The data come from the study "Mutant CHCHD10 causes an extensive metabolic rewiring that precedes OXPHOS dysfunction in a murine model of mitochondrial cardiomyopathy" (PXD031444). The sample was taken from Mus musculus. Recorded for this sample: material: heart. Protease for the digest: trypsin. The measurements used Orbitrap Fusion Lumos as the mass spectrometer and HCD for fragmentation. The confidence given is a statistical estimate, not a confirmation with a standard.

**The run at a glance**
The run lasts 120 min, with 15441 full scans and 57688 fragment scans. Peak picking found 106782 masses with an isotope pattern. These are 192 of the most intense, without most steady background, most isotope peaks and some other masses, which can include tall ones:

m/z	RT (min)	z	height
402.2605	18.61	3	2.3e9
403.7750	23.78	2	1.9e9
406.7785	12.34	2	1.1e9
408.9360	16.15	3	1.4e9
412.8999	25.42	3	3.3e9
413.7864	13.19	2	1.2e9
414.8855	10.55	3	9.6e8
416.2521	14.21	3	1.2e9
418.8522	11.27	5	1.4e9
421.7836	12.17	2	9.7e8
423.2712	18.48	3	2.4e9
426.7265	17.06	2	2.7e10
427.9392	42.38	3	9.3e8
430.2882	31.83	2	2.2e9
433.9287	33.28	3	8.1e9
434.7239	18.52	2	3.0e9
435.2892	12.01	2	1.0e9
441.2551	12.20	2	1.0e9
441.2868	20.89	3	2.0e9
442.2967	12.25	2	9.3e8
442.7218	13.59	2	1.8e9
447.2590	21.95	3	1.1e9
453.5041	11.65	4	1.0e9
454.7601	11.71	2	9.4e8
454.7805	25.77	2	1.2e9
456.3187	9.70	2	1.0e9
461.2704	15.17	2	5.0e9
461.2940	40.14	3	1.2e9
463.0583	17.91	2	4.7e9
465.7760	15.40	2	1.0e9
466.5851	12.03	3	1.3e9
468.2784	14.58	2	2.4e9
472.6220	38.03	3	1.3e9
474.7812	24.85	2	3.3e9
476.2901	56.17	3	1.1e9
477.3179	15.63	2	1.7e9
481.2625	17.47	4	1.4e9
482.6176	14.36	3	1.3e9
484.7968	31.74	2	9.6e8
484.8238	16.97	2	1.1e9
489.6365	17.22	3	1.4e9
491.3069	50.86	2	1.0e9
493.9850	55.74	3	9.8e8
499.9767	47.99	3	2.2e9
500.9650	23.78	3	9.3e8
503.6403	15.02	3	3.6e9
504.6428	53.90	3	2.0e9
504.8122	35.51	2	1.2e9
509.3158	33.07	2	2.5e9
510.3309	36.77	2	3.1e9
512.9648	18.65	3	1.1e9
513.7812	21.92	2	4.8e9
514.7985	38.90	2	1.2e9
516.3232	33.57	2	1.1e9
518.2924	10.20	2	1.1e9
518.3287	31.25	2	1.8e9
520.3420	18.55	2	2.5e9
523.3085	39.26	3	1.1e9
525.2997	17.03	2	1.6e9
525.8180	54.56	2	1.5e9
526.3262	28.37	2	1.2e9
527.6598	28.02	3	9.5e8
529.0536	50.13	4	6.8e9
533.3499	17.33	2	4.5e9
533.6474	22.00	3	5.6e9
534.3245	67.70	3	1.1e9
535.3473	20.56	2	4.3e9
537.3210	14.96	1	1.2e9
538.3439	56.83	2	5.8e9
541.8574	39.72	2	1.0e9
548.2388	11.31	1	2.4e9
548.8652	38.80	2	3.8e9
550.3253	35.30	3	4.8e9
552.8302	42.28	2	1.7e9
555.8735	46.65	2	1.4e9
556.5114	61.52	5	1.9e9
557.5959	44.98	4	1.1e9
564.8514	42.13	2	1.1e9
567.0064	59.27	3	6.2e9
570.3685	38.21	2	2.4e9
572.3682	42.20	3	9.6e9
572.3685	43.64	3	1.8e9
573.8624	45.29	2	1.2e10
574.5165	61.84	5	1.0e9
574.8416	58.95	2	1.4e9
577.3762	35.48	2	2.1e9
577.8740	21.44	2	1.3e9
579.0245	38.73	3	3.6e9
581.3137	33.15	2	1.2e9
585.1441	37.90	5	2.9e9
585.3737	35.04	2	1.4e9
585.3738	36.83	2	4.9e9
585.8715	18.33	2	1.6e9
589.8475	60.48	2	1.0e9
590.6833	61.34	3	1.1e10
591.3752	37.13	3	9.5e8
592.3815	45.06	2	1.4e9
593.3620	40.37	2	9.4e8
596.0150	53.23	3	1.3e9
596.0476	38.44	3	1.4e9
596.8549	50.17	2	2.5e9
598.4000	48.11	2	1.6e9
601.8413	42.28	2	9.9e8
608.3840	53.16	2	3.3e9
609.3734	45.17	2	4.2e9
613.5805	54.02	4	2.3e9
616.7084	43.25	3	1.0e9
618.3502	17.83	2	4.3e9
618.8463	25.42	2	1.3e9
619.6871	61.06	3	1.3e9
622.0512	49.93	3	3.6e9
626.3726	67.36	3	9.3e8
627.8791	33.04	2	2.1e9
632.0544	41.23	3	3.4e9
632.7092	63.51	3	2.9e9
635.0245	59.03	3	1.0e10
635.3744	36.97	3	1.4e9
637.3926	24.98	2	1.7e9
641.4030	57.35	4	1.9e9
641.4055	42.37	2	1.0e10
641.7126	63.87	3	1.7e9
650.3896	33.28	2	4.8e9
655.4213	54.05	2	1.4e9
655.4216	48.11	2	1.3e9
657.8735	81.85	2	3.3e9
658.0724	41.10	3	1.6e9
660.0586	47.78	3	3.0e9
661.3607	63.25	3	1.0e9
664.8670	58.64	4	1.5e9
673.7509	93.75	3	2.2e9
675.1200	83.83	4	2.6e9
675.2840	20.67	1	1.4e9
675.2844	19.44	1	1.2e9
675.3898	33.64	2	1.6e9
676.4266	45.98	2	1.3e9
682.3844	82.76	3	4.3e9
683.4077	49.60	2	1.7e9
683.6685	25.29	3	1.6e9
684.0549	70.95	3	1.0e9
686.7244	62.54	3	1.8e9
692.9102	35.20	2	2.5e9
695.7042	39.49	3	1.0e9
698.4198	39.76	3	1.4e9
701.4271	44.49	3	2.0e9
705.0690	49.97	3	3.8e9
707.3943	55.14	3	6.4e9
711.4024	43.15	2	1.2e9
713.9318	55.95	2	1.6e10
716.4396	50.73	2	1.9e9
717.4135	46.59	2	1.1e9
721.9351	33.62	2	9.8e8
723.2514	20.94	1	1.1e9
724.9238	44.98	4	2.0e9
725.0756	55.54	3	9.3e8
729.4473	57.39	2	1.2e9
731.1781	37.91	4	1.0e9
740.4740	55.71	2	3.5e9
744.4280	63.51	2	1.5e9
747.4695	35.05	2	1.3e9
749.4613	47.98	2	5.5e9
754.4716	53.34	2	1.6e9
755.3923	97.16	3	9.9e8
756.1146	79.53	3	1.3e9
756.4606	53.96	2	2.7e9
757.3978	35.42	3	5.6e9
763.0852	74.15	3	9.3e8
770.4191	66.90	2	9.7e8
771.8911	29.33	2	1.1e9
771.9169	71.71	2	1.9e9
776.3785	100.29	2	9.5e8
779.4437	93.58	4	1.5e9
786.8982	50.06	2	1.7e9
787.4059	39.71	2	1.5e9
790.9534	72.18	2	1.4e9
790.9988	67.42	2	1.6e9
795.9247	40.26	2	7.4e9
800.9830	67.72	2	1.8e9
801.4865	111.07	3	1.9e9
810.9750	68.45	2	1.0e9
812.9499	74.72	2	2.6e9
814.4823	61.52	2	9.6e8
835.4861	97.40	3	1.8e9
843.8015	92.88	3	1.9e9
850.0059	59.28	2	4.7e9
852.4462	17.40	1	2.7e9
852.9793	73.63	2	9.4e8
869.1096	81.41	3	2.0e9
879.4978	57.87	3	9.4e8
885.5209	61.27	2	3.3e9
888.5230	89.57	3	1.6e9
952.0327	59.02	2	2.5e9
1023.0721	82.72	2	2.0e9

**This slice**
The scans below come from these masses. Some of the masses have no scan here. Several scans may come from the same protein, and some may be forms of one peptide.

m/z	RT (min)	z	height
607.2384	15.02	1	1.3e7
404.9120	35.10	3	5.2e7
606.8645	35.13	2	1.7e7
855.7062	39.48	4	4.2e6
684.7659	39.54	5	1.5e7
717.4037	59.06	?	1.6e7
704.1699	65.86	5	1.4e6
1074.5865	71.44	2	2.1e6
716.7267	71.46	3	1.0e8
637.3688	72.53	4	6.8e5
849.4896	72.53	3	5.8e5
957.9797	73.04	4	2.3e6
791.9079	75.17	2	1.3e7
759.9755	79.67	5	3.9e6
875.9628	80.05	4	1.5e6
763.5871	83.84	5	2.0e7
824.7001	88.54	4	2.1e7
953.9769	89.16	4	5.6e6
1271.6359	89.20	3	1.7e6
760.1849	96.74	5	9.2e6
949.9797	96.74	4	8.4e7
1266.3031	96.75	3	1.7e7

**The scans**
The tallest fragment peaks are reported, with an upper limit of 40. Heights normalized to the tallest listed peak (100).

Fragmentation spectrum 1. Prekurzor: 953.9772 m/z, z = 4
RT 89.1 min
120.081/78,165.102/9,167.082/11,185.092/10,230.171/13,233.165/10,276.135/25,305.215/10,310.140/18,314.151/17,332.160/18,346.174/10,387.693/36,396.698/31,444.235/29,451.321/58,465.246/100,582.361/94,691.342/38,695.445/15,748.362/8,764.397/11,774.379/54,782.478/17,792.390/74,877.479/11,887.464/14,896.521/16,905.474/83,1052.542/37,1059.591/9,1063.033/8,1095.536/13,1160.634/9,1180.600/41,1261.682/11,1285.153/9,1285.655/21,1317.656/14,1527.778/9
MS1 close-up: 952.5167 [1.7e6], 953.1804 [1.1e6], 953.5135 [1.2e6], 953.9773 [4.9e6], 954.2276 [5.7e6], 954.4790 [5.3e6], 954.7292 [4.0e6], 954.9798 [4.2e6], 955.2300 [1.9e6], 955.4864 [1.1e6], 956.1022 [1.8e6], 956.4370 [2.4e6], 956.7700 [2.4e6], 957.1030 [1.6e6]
Ions assigned: 451.321 (y1 +K[+304.2071]), 582.361 (y2 +M), 695.445 (y3 +I), 782.478 (y4 +S), 896.521 (y5 +N), 1059.591 (y6 +Y), 1160.634 (y7 +T), 1261.682 (y8 +T), 1527.778 (y10 +HE), 764.397 (y10^2+), 465.246 (b1 +[+304.2071]-C[+57.0215]), 691.342 (b3 +PE), 792.390 (b4 +T), 905.474 (b5 +L), 1052.542 (b6 +F), 1180.600 (b7 +Q), 774.379 (b4-H2O), 887.464 (b5-H2O), 877.479 (a5), 167.082 (PS-H2O internal), 185.092 (PS internal), 276.135 (FQ internal), 314.151 (PSF-H2O internal), 332.160 (PSF internal), 120.081 (immonium F), 305.215 (intact tag)
Interpretation: [+304.2071]-C[+57.0215]PETLFQPSFIGM[+15.9949]ESAGIHETTYNSIMK[+304.2071]
Chance of being right: 99%

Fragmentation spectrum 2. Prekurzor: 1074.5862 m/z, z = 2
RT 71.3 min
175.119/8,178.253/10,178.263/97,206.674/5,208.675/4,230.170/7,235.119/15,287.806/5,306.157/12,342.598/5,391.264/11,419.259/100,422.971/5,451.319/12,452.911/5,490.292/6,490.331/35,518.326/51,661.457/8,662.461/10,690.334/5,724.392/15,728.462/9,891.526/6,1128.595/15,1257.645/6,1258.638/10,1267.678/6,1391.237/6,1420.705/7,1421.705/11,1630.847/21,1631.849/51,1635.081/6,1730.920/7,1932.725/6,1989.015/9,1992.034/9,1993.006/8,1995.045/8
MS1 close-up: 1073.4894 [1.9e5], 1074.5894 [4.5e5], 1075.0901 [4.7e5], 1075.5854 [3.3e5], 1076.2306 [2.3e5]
Ions assigned: 175.119 (y1 +R), 306.157 (y2 +M), 724.392 (y6), 1128.595 (y10), 1257.645 (y11 +E), 1420.705 (y12 +Y), 1630.847 (y14 +PI), 419.259 (b1 +[+304.2071]-N), 518.326 (b2 +V), 728.462 (b4 +PI), 891.526 (b5 +Y), 391.264 (a1), 490.331 (a2), 235.119 (PH internal), 1421.705 (y12 13C)
Interpretation: [+304.2071]-NVPIYEGYALPHAIMR
Chance of being right: 99%

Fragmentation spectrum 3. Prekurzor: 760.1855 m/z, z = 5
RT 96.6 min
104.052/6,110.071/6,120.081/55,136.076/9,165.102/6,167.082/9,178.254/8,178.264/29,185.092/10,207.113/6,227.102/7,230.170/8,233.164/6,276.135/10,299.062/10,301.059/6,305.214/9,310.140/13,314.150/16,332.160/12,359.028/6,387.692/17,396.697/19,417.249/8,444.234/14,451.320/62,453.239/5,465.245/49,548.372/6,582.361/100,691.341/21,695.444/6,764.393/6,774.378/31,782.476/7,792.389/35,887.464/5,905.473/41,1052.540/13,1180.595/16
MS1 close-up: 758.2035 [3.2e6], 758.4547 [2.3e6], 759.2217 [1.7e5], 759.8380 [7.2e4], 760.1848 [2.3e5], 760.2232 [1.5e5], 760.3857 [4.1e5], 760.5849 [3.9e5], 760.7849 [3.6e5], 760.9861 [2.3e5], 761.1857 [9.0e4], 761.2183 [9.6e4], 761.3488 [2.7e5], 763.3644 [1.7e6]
Compared with scan 1, the neutral mass is about 15.99 Da lighter. Recurring here: scan 1's b5, b6, b7, y1, y2, y3, y4 and y10^2+.
Ions assigned: 451.320 (y1 +K[+304.2071]), 582.361 (y2 +M), 695.444 (y3 +I), 782.476 (y4 +S), 764.393 (y10^2+), 465.245 (b1 +[+304.2071]-C[+57.0215]), 691.341 (b3 +PE), 792.389 (b4 +T), 905.473 (b5 +L), 1052.540 (b6 +F), 1180.595 (b7 +Q), 774.378 (b4-H2O), 887.464 (b5-H2O), 167.082 (PS-H2O internal), 185.092 (PS internal), 227.102 (PE internal), 276.135 (FQ internal), 314.150 (PSF-H2O internal), 332.160 (PSF internal), 104.052 (immonium M), 110.071 (immonium H), 120.081 (immonium F), 136.076 (immonium Y), 305.214 (intact tag)
Interpretation: [+304.2071]-C[+57.0215]PETLFQPSFIGMESAGIHETTYNSIMK[+304.2071]
Chance of being right: 90%

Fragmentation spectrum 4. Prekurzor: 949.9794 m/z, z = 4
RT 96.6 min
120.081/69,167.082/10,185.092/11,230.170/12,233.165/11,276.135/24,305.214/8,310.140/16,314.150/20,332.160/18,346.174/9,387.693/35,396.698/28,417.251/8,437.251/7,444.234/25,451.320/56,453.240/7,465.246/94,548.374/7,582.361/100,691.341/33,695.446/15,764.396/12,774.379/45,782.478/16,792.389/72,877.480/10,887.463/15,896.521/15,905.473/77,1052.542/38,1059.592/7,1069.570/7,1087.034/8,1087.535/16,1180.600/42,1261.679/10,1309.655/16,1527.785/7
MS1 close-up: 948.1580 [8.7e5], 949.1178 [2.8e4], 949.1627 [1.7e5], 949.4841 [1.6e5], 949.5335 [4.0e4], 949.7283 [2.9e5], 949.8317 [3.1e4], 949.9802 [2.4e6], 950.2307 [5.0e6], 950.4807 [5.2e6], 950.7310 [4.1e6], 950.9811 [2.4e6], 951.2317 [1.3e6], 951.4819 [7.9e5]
The same neutral mass as scan 3, at another charge and at about the same time. Recurring here: scan 3's b5, b6, b7, y1, y2, y3, y4 and y10^2+.
Ions assigned: 451.320 (y1 +K[+304.2071]), 582.361 (y2 +M), 695.446 (y3 +I), 782.478 (y4 +S), 896.521 (y5 +N), 1059.592 (y6 +Y), 1261.679 (y8 +TT), 1527.785 (y10 +HE), 764.396 (y10^2+), 1087.034 (y17^2+), 465.246 (b1 +[+304.2071]-C[+57.0215]), 691.341 (b3 +PE), 792.389 (b4 +T), 905.473 (b5 +L), 1052.542 (b6 +F), 1180.600 (b7 +Q), 774.379 (b4-H2O), 887.463 (b5-H2O), 437.251 (a1), 877.480 (a5), 167.082 (PS-H2O internal), 185.092 (PS internal), 276.135 (FQ internal), 314.150 (PSF-H2O internal), 332.160 (PSF internal), 120.081 (immonium F), 305.214 (intact tag), 1087.535 (y17^2+ 13C)
Interpretation: [+304.2071]-C[+57.0215]PETLFQPSFIGMESAGIHETTYNSIMK[+304.2071]
Chance of being right: 99%

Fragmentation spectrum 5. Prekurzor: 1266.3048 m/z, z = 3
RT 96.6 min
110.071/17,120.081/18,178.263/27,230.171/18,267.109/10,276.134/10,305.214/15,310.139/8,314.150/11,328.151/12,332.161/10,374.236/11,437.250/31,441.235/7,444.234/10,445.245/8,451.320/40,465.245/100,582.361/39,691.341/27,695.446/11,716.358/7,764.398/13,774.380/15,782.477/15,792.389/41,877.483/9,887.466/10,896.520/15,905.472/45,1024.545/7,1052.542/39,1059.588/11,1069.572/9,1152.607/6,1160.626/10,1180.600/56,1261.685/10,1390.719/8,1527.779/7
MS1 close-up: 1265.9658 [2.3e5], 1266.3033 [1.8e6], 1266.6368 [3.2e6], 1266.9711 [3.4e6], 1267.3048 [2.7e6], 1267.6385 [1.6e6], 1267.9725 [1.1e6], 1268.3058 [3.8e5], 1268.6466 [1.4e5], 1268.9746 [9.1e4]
Same neutral mass as scan 3, in a different charge state and at about the same time. Shared peaks include that scan's b5, b6, b7, y1, y2, y3, y4 and y10^2+.
Ions assigned: 451.320 (y1 +K[+304.2071]), 582.361 (y2 +M), 695.446 (y3 +I), 782.477 (y4 +S), 896.520 (y5 +N), 1059.588 (y6 +Y), 1160.626 (y7 +T), 1261.685 (y8 +T), 1390.719 (y9 +E), 1527.779 (y10 +H), 764.398 (y10^2+), 465.245 (b1 +[+304.2071]-C[+57.0215]), 691.341 (b3 +PE), 792.389 (b4 +T), 905.472 (b5 +L), 1052.542 (b6 +F), 1180.600 (b7 +Q), 774.380 (b4-H2O), 887.466 (b5-H2O), 437.250 (a1), 877.483 (a5), 1024.545 (a6), 1152.607 (a7), 267.109 (HE internal), 276.134 (FQ internal), 310.139 (PET-H2O internal), 314.150 (PSF-H2O internal), 328.151 (PET internal), 332.161 (PSF internal), 441.235 (PETL internal), 445.245 (PSFI internal), 716.358 (PETLFQ internal), 110.071 (immonium H), 120.081 (immonium F), 305.214 (intact tag)
Interpretation: [+304.2071]-C[+57.0215]PETLFQPSFIGMESAGIHETTYNSIMK[+304.2071]
Chance of being right: 99%

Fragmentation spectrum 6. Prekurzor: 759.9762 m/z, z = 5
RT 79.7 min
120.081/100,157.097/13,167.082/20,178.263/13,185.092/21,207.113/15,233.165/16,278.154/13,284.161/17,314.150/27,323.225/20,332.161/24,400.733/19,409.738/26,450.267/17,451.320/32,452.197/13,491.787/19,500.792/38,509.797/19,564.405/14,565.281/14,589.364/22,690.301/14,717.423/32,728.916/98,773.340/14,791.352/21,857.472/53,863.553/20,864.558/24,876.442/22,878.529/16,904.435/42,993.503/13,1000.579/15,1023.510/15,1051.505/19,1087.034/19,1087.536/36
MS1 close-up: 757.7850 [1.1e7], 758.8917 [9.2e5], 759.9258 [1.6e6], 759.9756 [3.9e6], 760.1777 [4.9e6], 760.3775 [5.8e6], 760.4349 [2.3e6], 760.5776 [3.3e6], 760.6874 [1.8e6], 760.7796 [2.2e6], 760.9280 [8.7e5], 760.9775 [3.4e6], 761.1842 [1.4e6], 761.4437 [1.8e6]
Compared with scan 4, this peptide measures about 1.04 Da lighter. The peaks in common include scan 4's y1 and y17^2+. Shifted by that mass: scan 4's b3 to 690.301 (b5 here), b4 to 791.352 (b6 here), b5 to 904.435 (b7 here), b6 to 1051.505 (b8 here).
Ions assigned: 451.320 (y1 +K[+304.2071]), 1087.034 (y17^2+), 690.301 (b5), 791.352 (b6 +T), 904.435 (b7 +L), 1051.505 (b8 +F), 773.340 (b6-H2O), 876.442 (a7), 1023.510 (a8), 314.150 (PSF-H2O internal), 332.161 (PSF internal), 120.081 (immonium F), 1087.536 (y17^2+ 13C)
Interpretation: FRC[+57.0215]PETLFQPSFIGMESAGIHETTYNSIMK[+304.2071]
Chance of being right: 60%

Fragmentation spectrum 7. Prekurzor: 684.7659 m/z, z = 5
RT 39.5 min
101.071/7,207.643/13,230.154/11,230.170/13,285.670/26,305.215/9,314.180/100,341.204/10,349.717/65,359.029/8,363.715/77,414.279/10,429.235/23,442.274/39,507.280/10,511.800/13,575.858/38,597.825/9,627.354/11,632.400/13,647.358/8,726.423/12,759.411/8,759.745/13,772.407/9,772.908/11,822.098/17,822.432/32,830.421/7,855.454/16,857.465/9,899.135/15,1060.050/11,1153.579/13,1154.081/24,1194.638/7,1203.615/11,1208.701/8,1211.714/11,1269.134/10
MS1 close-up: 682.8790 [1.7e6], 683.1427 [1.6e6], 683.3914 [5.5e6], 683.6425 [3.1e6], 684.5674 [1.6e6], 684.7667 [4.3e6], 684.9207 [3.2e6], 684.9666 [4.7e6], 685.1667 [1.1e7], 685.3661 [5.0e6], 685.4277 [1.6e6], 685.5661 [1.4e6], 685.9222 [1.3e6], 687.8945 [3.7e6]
Ions assigned: 511.800 (y6^2+), 1194.638 (y8 +GD), 597.825 (y8^2+), 647.358 (y9^2+ +V), 772.407 (y11^2+ +SY), 759.411 (y15^3+), 822.098 (y17^3+ +GM), 442.274 (b1 +[+304.2071]-H), 285.670 (b2^2+ +Q), 627.354 (b3 +G), 314.180 (b3^2+), 726.423 (b4 +V), 363.715 (b4^2+), 857.465 (b5 +M), 429.235 (b5^2+), 507.280 (b7^2+ +VG), 414.279 (a1), 101.071 (immonium Q), 305.215 (intact tag), 759.745 (y15^3+ 13C), 772.908 (y11^2+ 13C), 822.432 (y17^3+ 13C)
Interpretation: [+304.2071]-HQGVMVGMGQK[+304.2071]DSYVGDEAQSK[+304.2071]R
Chance of being right: 99%

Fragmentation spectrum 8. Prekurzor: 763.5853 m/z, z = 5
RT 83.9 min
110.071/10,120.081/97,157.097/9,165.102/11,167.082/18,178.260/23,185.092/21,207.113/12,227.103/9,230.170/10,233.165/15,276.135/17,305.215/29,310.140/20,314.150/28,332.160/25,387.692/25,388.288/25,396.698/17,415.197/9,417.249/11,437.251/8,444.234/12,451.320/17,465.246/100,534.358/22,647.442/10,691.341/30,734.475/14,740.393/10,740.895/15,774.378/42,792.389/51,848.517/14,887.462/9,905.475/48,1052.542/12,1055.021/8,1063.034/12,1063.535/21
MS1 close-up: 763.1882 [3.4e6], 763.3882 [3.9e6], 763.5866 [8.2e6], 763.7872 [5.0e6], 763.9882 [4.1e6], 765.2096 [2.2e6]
Ions assigned: 451.320 (y1 +K[+304.2071]), 465.246 (b1 +[+304.2071]-C[+57.0215]), 691.341 (b3 +PE), 792.389 (b4 +T), 905.475 (b5 +L), 1052.542 (b6 +F), 534.358 (y2-CH4SO), 647.442 (y3-CH4SO), 734.475 (y4-CH4SO), 848.517 (y5-CH4SO), 774.378 (b4-H2O), 887.462 (b5-H2O), 437.251 (a1), 157.097 (PS-CO internal), 167.082 (PS-H2O internal), 185.092 (PS internal), 227.103 (PE internal), 276.135 (FQ internal), 314.150 (PSF-H2O internal), 332.160 (PSF internal), 110.071 (immonium H), 120.081 (immonium F), 305.215 (intact tag)
Interpretation: [+304.2071]-C[+57.0215]PETLFQPSFIGMESAGIHETTYNSIM[+15.9949]K[+304.2071] via the M+1 peak
Chance of being right: 40%
Not ruled out: [+304.2071]-C[+57.0215]PETLFQPSFIGM[+15.9949]ESAGIHETTYNSIMK[+304.2071] via the M+1 peak - 10%

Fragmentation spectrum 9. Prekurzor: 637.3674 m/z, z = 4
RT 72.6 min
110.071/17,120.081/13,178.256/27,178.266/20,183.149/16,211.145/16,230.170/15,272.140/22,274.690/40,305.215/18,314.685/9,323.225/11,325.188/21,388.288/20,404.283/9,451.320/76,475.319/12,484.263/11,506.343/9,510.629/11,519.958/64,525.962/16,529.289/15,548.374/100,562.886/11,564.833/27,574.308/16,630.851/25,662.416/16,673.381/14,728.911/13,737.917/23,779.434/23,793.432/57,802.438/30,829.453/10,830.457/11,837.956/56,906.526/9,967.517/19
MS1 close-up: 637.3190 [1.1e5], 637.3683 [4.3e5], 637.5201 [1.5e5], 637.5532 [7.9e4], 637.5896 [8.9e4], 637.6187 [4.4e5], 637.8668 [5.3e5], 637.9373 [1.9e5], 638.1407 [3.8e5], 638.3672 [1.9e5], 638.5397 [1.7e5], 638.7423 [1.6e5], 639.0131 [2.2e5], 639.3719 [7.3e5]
Ions assigned: 451.320 (y1 +K[+304.2071]), 548.374 (y2 +P), 274.690 (y2^2+), 662.416 (y3 +N), 404.283 (b1 +[+304.2071]-V), 475.319 (b2 +A), 830.457 (b5 +PEE), 967.517 (b6 +H), 484.263 (b6^2+), 574.308 (b8^2+ +PT[-18.0106]), 630.851 (b9^2+ +L), 737.917 (b11^2+ +LT), 802.438 (b12^2+ +E), 837.956 (b13^2+ +A), 728.911 (b11-H2O^2+), 793.432 (b12-H2O^2+), 183.149 (PL-CO internal), 211.145 (PL internal), 325.188 (PLN internal), 110.071 (immonium H), 305.215 (intact tag)
Interpretation: [+304.2071]-VAPEEHPT[-18.0106]LLTEAPLNPK[+304.2071]
Chance of being right: 85%

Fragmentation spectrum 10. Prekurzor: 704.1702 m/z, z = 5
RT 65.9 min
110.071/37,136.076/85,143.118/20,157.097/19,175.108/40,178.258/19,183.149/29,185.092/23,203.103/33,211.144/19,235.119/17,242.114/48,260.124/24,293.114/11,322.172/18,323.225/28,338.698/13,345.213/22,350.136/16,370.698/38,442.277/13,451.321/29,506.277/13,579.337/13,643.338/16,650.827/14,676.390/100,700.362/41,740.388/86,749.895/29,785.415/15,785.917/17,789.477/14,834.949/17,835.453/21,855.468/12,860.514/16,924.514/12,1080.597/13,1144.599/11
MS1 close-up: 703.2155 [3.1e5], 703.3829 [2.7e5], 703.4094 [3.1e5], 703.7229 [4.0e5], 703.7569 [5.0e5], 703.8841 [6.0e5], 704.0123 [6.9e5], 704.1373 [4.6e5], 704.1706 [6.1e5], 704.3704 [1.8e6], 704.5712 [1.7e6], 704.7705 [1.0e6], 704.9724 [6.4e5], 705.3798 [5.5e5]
Ions assigned: 506.277 (y4), 643.338 (y5 +H), 322.172 (y5^2+), 740.388 (y6 +P), 370.698 (y6^2+), 924.514 (y8 +AL), 1144.599 (y10 +GY), 442.277 (y4-CH4SO), 579.337 (y5-CH4SO), 676.390 (y6-CH4SO), 338.698 (y6-CH4SO^2+), 789.477 (y7-CH4SO), 860.514 (y8-CH4SO), 1080.597 (y10-CH4SO), 350.136 (YEG internal), 110.071 (immonium H), 136.076 (immonium Y)
Interpretation: [+304.2071]-TTGIVLDSGDGVTHNVPIYEGYALPHAIM[+15.9949]R
Chance of being right: 60%

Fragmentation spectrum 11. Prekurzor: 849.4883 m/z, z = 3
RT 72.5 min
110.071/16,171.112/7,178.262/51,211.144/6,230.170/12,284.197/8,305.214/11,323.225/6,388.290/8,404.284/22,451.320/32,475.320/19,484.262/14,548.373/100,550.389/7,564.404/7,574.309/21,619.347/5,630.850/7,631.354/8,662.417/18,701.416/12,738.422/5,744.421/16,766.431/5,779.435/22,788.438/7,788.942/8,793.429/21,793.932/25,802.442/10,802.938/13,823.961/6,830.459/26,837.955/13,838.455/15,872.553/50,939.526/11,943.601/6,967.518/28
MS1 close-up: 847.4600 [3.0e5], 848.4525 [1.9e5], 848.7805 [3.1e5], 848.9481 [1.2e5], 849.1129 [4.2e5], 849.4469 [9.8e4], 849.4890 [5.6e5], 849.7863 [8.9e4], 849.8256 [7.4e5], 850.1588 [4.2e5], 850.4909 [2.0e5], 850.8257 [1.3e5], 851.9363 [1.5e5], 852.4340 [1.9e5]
Same neutral mass as scan 9, at another charge and at about the same time. The peaks in common include scan 9's b6^2+, b8^2+, b9^2+, b12^2+, b13^2+, y1, y2 and y3.
Ions assigned: 451.320 (y1 +K[+304.2071]), 548.373 (y2 +P), 662.417 (y3 +N), 872.553 (y5 +PL), 404.284 (b1 +[+304.2071]-V), 475.320 (b2 +A), 701.416 (b4 +PE), 830.459 (b5 +E), 967.518 (b6 +H), 484.262 (b6^2+), 574.309 (b8^2+ +PT[-18.0106]), 630.850 (b9^2+ +L), 802.442 (b12^2+ +LTE), 837.955 (b13^2+ +A), 793.429 (b12-H2O^2+), 939.526 (a6), 211.144 (PL internal), 110.071 (immonium H), 305.214 (intact tag), 631.354 (b9^2+ 13C), 793.932 (b12-H2O^2+ 13C), 802.938 (b12^2+ 13C), 838.455 (b13^2+ 13C)
Interpretation: [+304.2071]-VAPEEHPT[-18.0106]LLTEAPLNPK[+304.2071]
Chance of being right: 85%

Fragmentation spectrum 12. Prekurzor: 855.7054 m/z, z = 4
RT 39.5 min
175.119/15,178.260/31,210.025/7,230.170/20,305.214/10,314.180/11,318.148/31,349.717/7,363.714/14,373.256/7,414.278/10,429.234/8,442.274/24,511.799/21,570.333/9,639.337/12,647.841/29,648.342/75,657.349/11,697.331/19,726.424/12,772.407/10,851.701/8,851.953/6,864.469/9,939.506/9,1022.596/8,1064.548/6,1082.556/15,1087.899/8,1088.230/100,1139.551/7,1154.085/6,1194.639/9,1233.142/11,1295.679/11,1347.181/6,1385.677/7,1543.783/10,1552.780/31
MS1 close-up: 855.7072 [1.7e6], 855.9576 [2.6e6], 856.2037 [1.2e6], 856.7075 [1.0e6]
Same neutral mass as scan 7, in a different charge state and at about the same time. Recurring here: scan 7's b1, b3^2+, b4, b4^2+, b5^2+, y6^2+, y8 and y11^2+.
Ions assigned: 175.119 (y1 +R), 1022.596 (y6), 511.799 (y6^2+), 1194.639 (y8 +GD), 772.407 (y11^2+ +SYV), 442.274 (b1 +[+304.2071]-H), 570.333 (b2 +Q), 314.180 (b3^2+ +G), 726.424 (b4 +V), 363.714 (b4^2+), 429.234 (b5^2+ +M), 939.506 (b6-NH3), 414.278 (a1), 305.214 (intact tag)
Interpretation: [+304.2071]-HQGVMVGMGQK[+304.2071]DSYVGDEAQSK[+304.2071]R
Chance of being right: 90%

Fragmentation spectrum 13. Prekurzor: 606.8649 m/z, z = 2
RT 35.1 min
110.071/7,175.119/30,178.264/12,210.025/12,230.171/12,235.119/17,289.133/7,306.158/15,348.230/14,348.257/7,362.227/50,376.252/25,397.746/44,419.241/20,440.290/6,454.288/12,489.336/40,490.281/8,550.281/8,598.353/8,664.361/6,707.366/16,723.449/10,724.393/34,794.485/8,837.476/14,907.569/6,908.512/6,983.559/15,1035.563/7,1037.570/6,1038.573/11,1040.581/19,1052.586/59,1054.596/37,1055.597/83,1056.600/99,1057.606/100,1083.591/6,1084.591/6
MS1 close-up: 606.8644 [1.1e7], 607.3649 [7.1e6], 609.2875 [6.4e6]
Against scan 2, this peptide measures about 935.44 Da lighter. Recurring here: that scan's y1, y2 and y6.
Ions assigned: 175.119 (y1 +R), 306.158 (y2 +M), 419.241 (y3 +I), 490.281 (y4 +A), 724.393 (y6 +PH), 837.476 (y7 +L), 376.252 (b1 +[+304.2071]-A), 489.336 (b2 +L), 723.449 (b4 +PH), 362.227 (b4^2+), 794.485 (b5 +A), 397.746 (b5^2+), 907.569 (b6 +I), 454.288 (b6^2+), 289.133 (y2-NH3), 707.366 (y6-NH3), 348.257 (a1), 598.353 (prec-NH3^2+), 550.281 (PHAIM internal), 110.071 (immonium H)
Interpretation: [+304.2071]-ALPHAIMR
Chance of being right: 99%

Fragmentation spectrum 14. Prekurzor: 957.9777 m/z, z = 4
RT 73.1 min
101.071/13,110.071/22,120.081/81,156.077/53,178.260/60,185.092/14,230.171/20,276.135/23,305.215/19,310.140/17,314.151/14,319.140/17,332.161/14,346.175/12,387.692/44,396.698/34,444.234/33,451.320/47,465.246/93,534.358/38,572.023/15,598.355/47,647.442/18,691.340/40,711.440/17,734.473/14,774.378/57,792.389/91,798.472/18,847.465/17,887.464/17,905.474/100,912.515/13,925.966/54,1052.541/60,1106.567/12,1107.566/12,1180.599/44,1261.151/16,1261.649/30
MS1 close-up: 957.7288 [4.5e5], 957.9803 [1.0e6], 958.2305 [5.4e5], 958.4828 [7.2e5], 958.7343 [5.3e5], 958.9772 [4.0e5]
Against scan 1, the neutral mass is about 16.00 Da heavier. The peaks in common include scan 1's b1, b3, b4, b5, b6, b7 and y1. Shifted by that mass: that scan's y2 to 598.355, y3 to 711.440, y4 to 798.472, y5 to 912.515.
Ions assigned: 451.320 (y1 +K[+304.2071]), 598.355 (y2 +M[+15.9949]), 711.440 (y3 +I), 798.472 (y4 +S), 912.515 (y5 +N), 465.246 (b1 +[+304.2071]-C[+57.0215]), 691.340 (b3 +PE), 792.389 (b4 +T), 905.474 (b5 +L), 1052.541 (b6 +F), 1180.599 (b7 +Q), 534.358 (y2-CH4SO), 647.442 (y3-CH4SO), 734.473 (y4-CH4SO), 774.378 (b4-H2O), 887.464 (b5-H2O), 185.092 (PS internal), 276.135 (FQ internal), 314.151 (PSF-H2O internal), 332.161 (PSF internal), 101.071 (immonium Q), 110.071 (immonium H), 120.081 (immonium F), 305.215 (intact tag)
Interpretation: [+304.2071]-C[+57.0215]PETLFQPSFIGM[+15.9949]ESAGIHETTYNSIM[+15.9949]K[+304.2071]
Chance of being right: 90%

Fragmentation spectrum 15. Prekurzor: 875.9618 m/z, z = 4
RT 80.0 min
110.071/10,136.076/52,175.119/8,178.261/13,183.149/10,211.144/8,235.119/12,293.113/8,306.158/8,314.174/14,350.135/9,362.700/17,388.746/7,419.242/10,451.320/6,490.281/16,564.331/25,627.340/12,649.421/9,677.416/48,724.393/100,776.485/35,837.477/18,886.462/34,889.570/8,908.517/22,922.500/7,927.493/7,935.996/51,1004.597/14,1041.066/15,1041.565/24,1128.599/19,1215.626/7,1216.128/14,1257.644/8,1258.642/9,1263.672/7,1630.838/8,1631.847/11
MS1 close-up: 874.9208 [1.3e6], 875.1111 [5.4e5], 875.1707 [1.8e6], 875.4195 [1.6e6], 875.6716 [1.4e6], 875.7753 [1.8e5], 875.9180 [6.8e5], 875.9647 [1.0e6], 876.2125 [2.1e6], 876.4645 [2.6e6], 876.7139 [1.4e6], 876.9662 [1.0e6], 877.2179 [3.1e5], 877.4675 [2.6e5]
Against scan 2, this peptide measures about 1352.66 Da heavier. The peaks in common include scan 2's y1, y2, y6, y10, y11 and y14.
Ions assigned: 175.119 (y1 +R), 306.158 (y2 +M), 419.242 (y3 +I), 490.281 (y4 +A), 627.340 (y5 +H), 314.174 (y5^2+), 724.393 (y6 +P), 362.700 (y6^2+), 837.477 (y7 +L), 908.517 (y8 +A), 1128.599 (y10 +GY), 1257.644 (y11 +E), 1630.838 (y14 +PIY), 564.331 (b3 +[+304.2071]-TTG), 677.416 (b4 +I), 776.485 (b5 +V), 889.570 (b6 +L), 1004.597 (b7 +D), 1263.672 (b10 +SGD), 886.462 (b15^2+), 935.996 (b16^2+ +V), 1041.066 (b18^2+ +PI), 1215.626 (b21^2+ +YEG), 649.421 (a4), 183.149 (PI-CO internal), 211.144 (PI internal), 235.119 (PH internal), 293.113 (YE internal), 350.135 (YEG internal), 110.071 (immonium H), 136.076 (immonium Y), 1041.565 (b18^2+ 13C), 1216.128 (b21^2+ 13C), 1258.642 (y11 13C), 1631.847 (y14 13C)
Interpretation: [+304.2071]-TTGIVLDSGDGVTHNVPIYEGYALPHAIMR
Chance of being right: 99%

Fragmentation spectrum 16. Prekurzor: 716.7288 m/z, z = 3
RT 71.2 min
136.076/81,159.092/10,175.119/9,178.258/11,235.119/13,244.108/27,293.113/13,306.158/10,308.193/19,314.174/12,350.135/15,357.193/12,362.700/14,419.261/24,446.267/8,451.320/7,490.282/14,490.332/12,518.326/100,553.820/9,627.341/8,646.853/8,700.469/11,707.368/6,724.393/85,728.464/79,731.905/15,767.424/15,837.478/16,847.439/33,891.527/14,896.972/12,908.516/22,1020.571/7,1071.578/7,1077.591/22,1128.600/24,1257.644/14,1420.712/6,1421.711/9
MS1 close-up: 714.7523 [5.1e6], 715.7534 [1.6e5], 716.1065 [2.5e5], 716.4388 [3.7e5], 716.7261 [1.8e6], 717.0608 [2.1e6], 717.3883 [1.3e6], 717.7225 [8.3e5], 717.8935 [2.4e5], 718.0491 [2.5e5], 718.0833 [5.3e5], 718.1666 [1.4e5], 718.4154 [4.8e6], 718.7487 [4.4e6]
Same neutral mass as scan 2, in a different charge state and at about the same time. Recurring here: scan 2's b4, b5, y1, y2, y6, y10, y11 and y12.
Ions assigned: 175.119 (y1 +R), 306.158 (y2 +M), 490.282 (y4 +AI), 627.341 (y5 +H), 314.174 (y5^2+), 724.393 (y6 +P), 362.700 (y6^2+), 837.478 (y7 +L), 908.516 (y8 +A), 1071.578 (y9 +Y), 1128.600 (y10 +G), 1257.644 (y11 +E), 1420.712 (y12 +Y), 419.261 (b1 +[+304.2071]-N), 518.326 (b2 +V), 728.464 (b4 +PI), 891.527 (b5 +Y), 1020.571 (b6 +E), 1077.591 (b7 +G), 707.368 (y6-NH3), 490.332 (a2), 700.469 (a4), 235.119 (PH internal), 293.113 (YE internal), 350.135 (YEG internal), 136.076 (immonium Y), 1421.711 (y12 13C)
Interpretation: [+304.2071]-NVPIYEGYALPHAIMR
Chance of being right: 99%

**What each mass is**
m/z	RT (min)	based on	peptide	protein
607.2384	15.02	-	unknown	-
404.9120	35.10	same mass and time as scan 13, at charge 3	[+304.2071]-ALPHAIMR	Acta2 (or a close relative)
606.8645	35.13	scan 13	[+304.2071]-ALPHAIMR	Acta2 (or a close relative)
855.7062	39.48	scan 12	[+304.2071]-HQGVMVGMGQK[+304.2071]DSYVGDEAQSK[+304.2071]R	Acta2 (or a close relative)
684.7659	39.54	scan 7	[+304.2071]-HQGVMVGMGQK[+304.2071]DSYVGDEAQSK[+304.2071]R	Acta2 (or a close relative)
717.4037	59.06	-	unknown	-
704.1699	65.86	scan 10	[+304.2071]-TTGIVLDSGDGVTHNVPIYEGYALPHAIM[+15.9949]R (uncertain)	Acta2 (or a close relative), if the peptide is right
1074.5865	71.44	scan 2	[+304.2071]-NVPIYEGYALPHAIMR	Acta2 (or a close relative)
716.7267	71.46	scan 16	[+304.2071]-NVPIYEGYALPHAIMR	Acta2 (or a close relative)
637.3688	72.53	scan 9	[+304.2071]-VAPEEHPT[-18.0106]LLTEAPLNPK[+304.2071]	Acta2 (or a close relative)
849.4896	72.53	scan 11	[+304.2071]-VAPEEHPT[-18.0106]LLTEAPLNPK[+304.2071]	Acta2 (or a close relative)
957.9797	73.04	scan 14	[+304.2071]-C[+57.0215]PETLFQPSFIGM[+15.9949]ESAGIHETTYNSIM[+15.9949]K[+304.2071]	Acta2 (or a close relative)
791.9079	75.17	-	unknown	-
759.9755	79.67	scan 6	FRC[+57.0215]PETLFQPSFIGMESAGIHETTYNSIMK[+304.2071] (uncertain)	Acta2 (or a close relative), if the peptide is right
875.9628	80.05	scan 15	[+304.2071]-TTGIVLDSGDGVTHNVPIYEGYALPHAIMR	Acta2 (or a close relative)
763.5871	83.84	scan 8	[+304.2071]-C[+57.0215]PETLFQPSFIGMESAGIHETTYNSIM[+15.9949]K[+304.2071] via the M+1 peak (only a guess)	Acta2 (or a close relative), if the peptide is right
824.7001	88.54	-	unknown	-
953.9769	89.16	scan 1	[+304.2071]-C[+57.0215]PETLFQPSFIGM[+15.9949]ESAGIHETTYNSIMK[+304.2071]	Acta2 (or a close relative)
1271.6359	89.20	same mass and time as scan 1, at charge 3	[+304.2071]-C[+57.0215]PETLFQPSFIGM[+15.9949]ESAGIHETTYNSIMK[+304.2071]	Acta2 (or a close relative)
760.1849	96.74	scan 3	[+304.2071]-C[+57.0215]PETLFQPSFIGMESAGIHETTYNSIMK[+304.2071]	Acta2 (or a close relative)
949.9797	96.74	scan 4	[+304.2071]-C[+57.0215]PETLFQPSFIGMESAGIHETTYNSIMK[+304.2071]	Acta2 (or a close relative)
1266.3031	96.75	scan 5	[+304.2071]-C[+57.0215]PETLFQPSFIGMESAGIHETTYNSIMK[+304.2071]	Acta2 (or a close relative)

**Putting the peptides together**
- Scans 1, 2, 3, 4, 5, 7, 9, 11, 12, 13, 14, 15 and 16: 6 peptides of Actin, aortic smooth muscle (Acta2, P62737). These scans cover residues 42-64, 98-115, 150-179 and 259-286 of its 377 residues. Each could also come from a close relative. Scans 6, 8 and 10 may belong here too.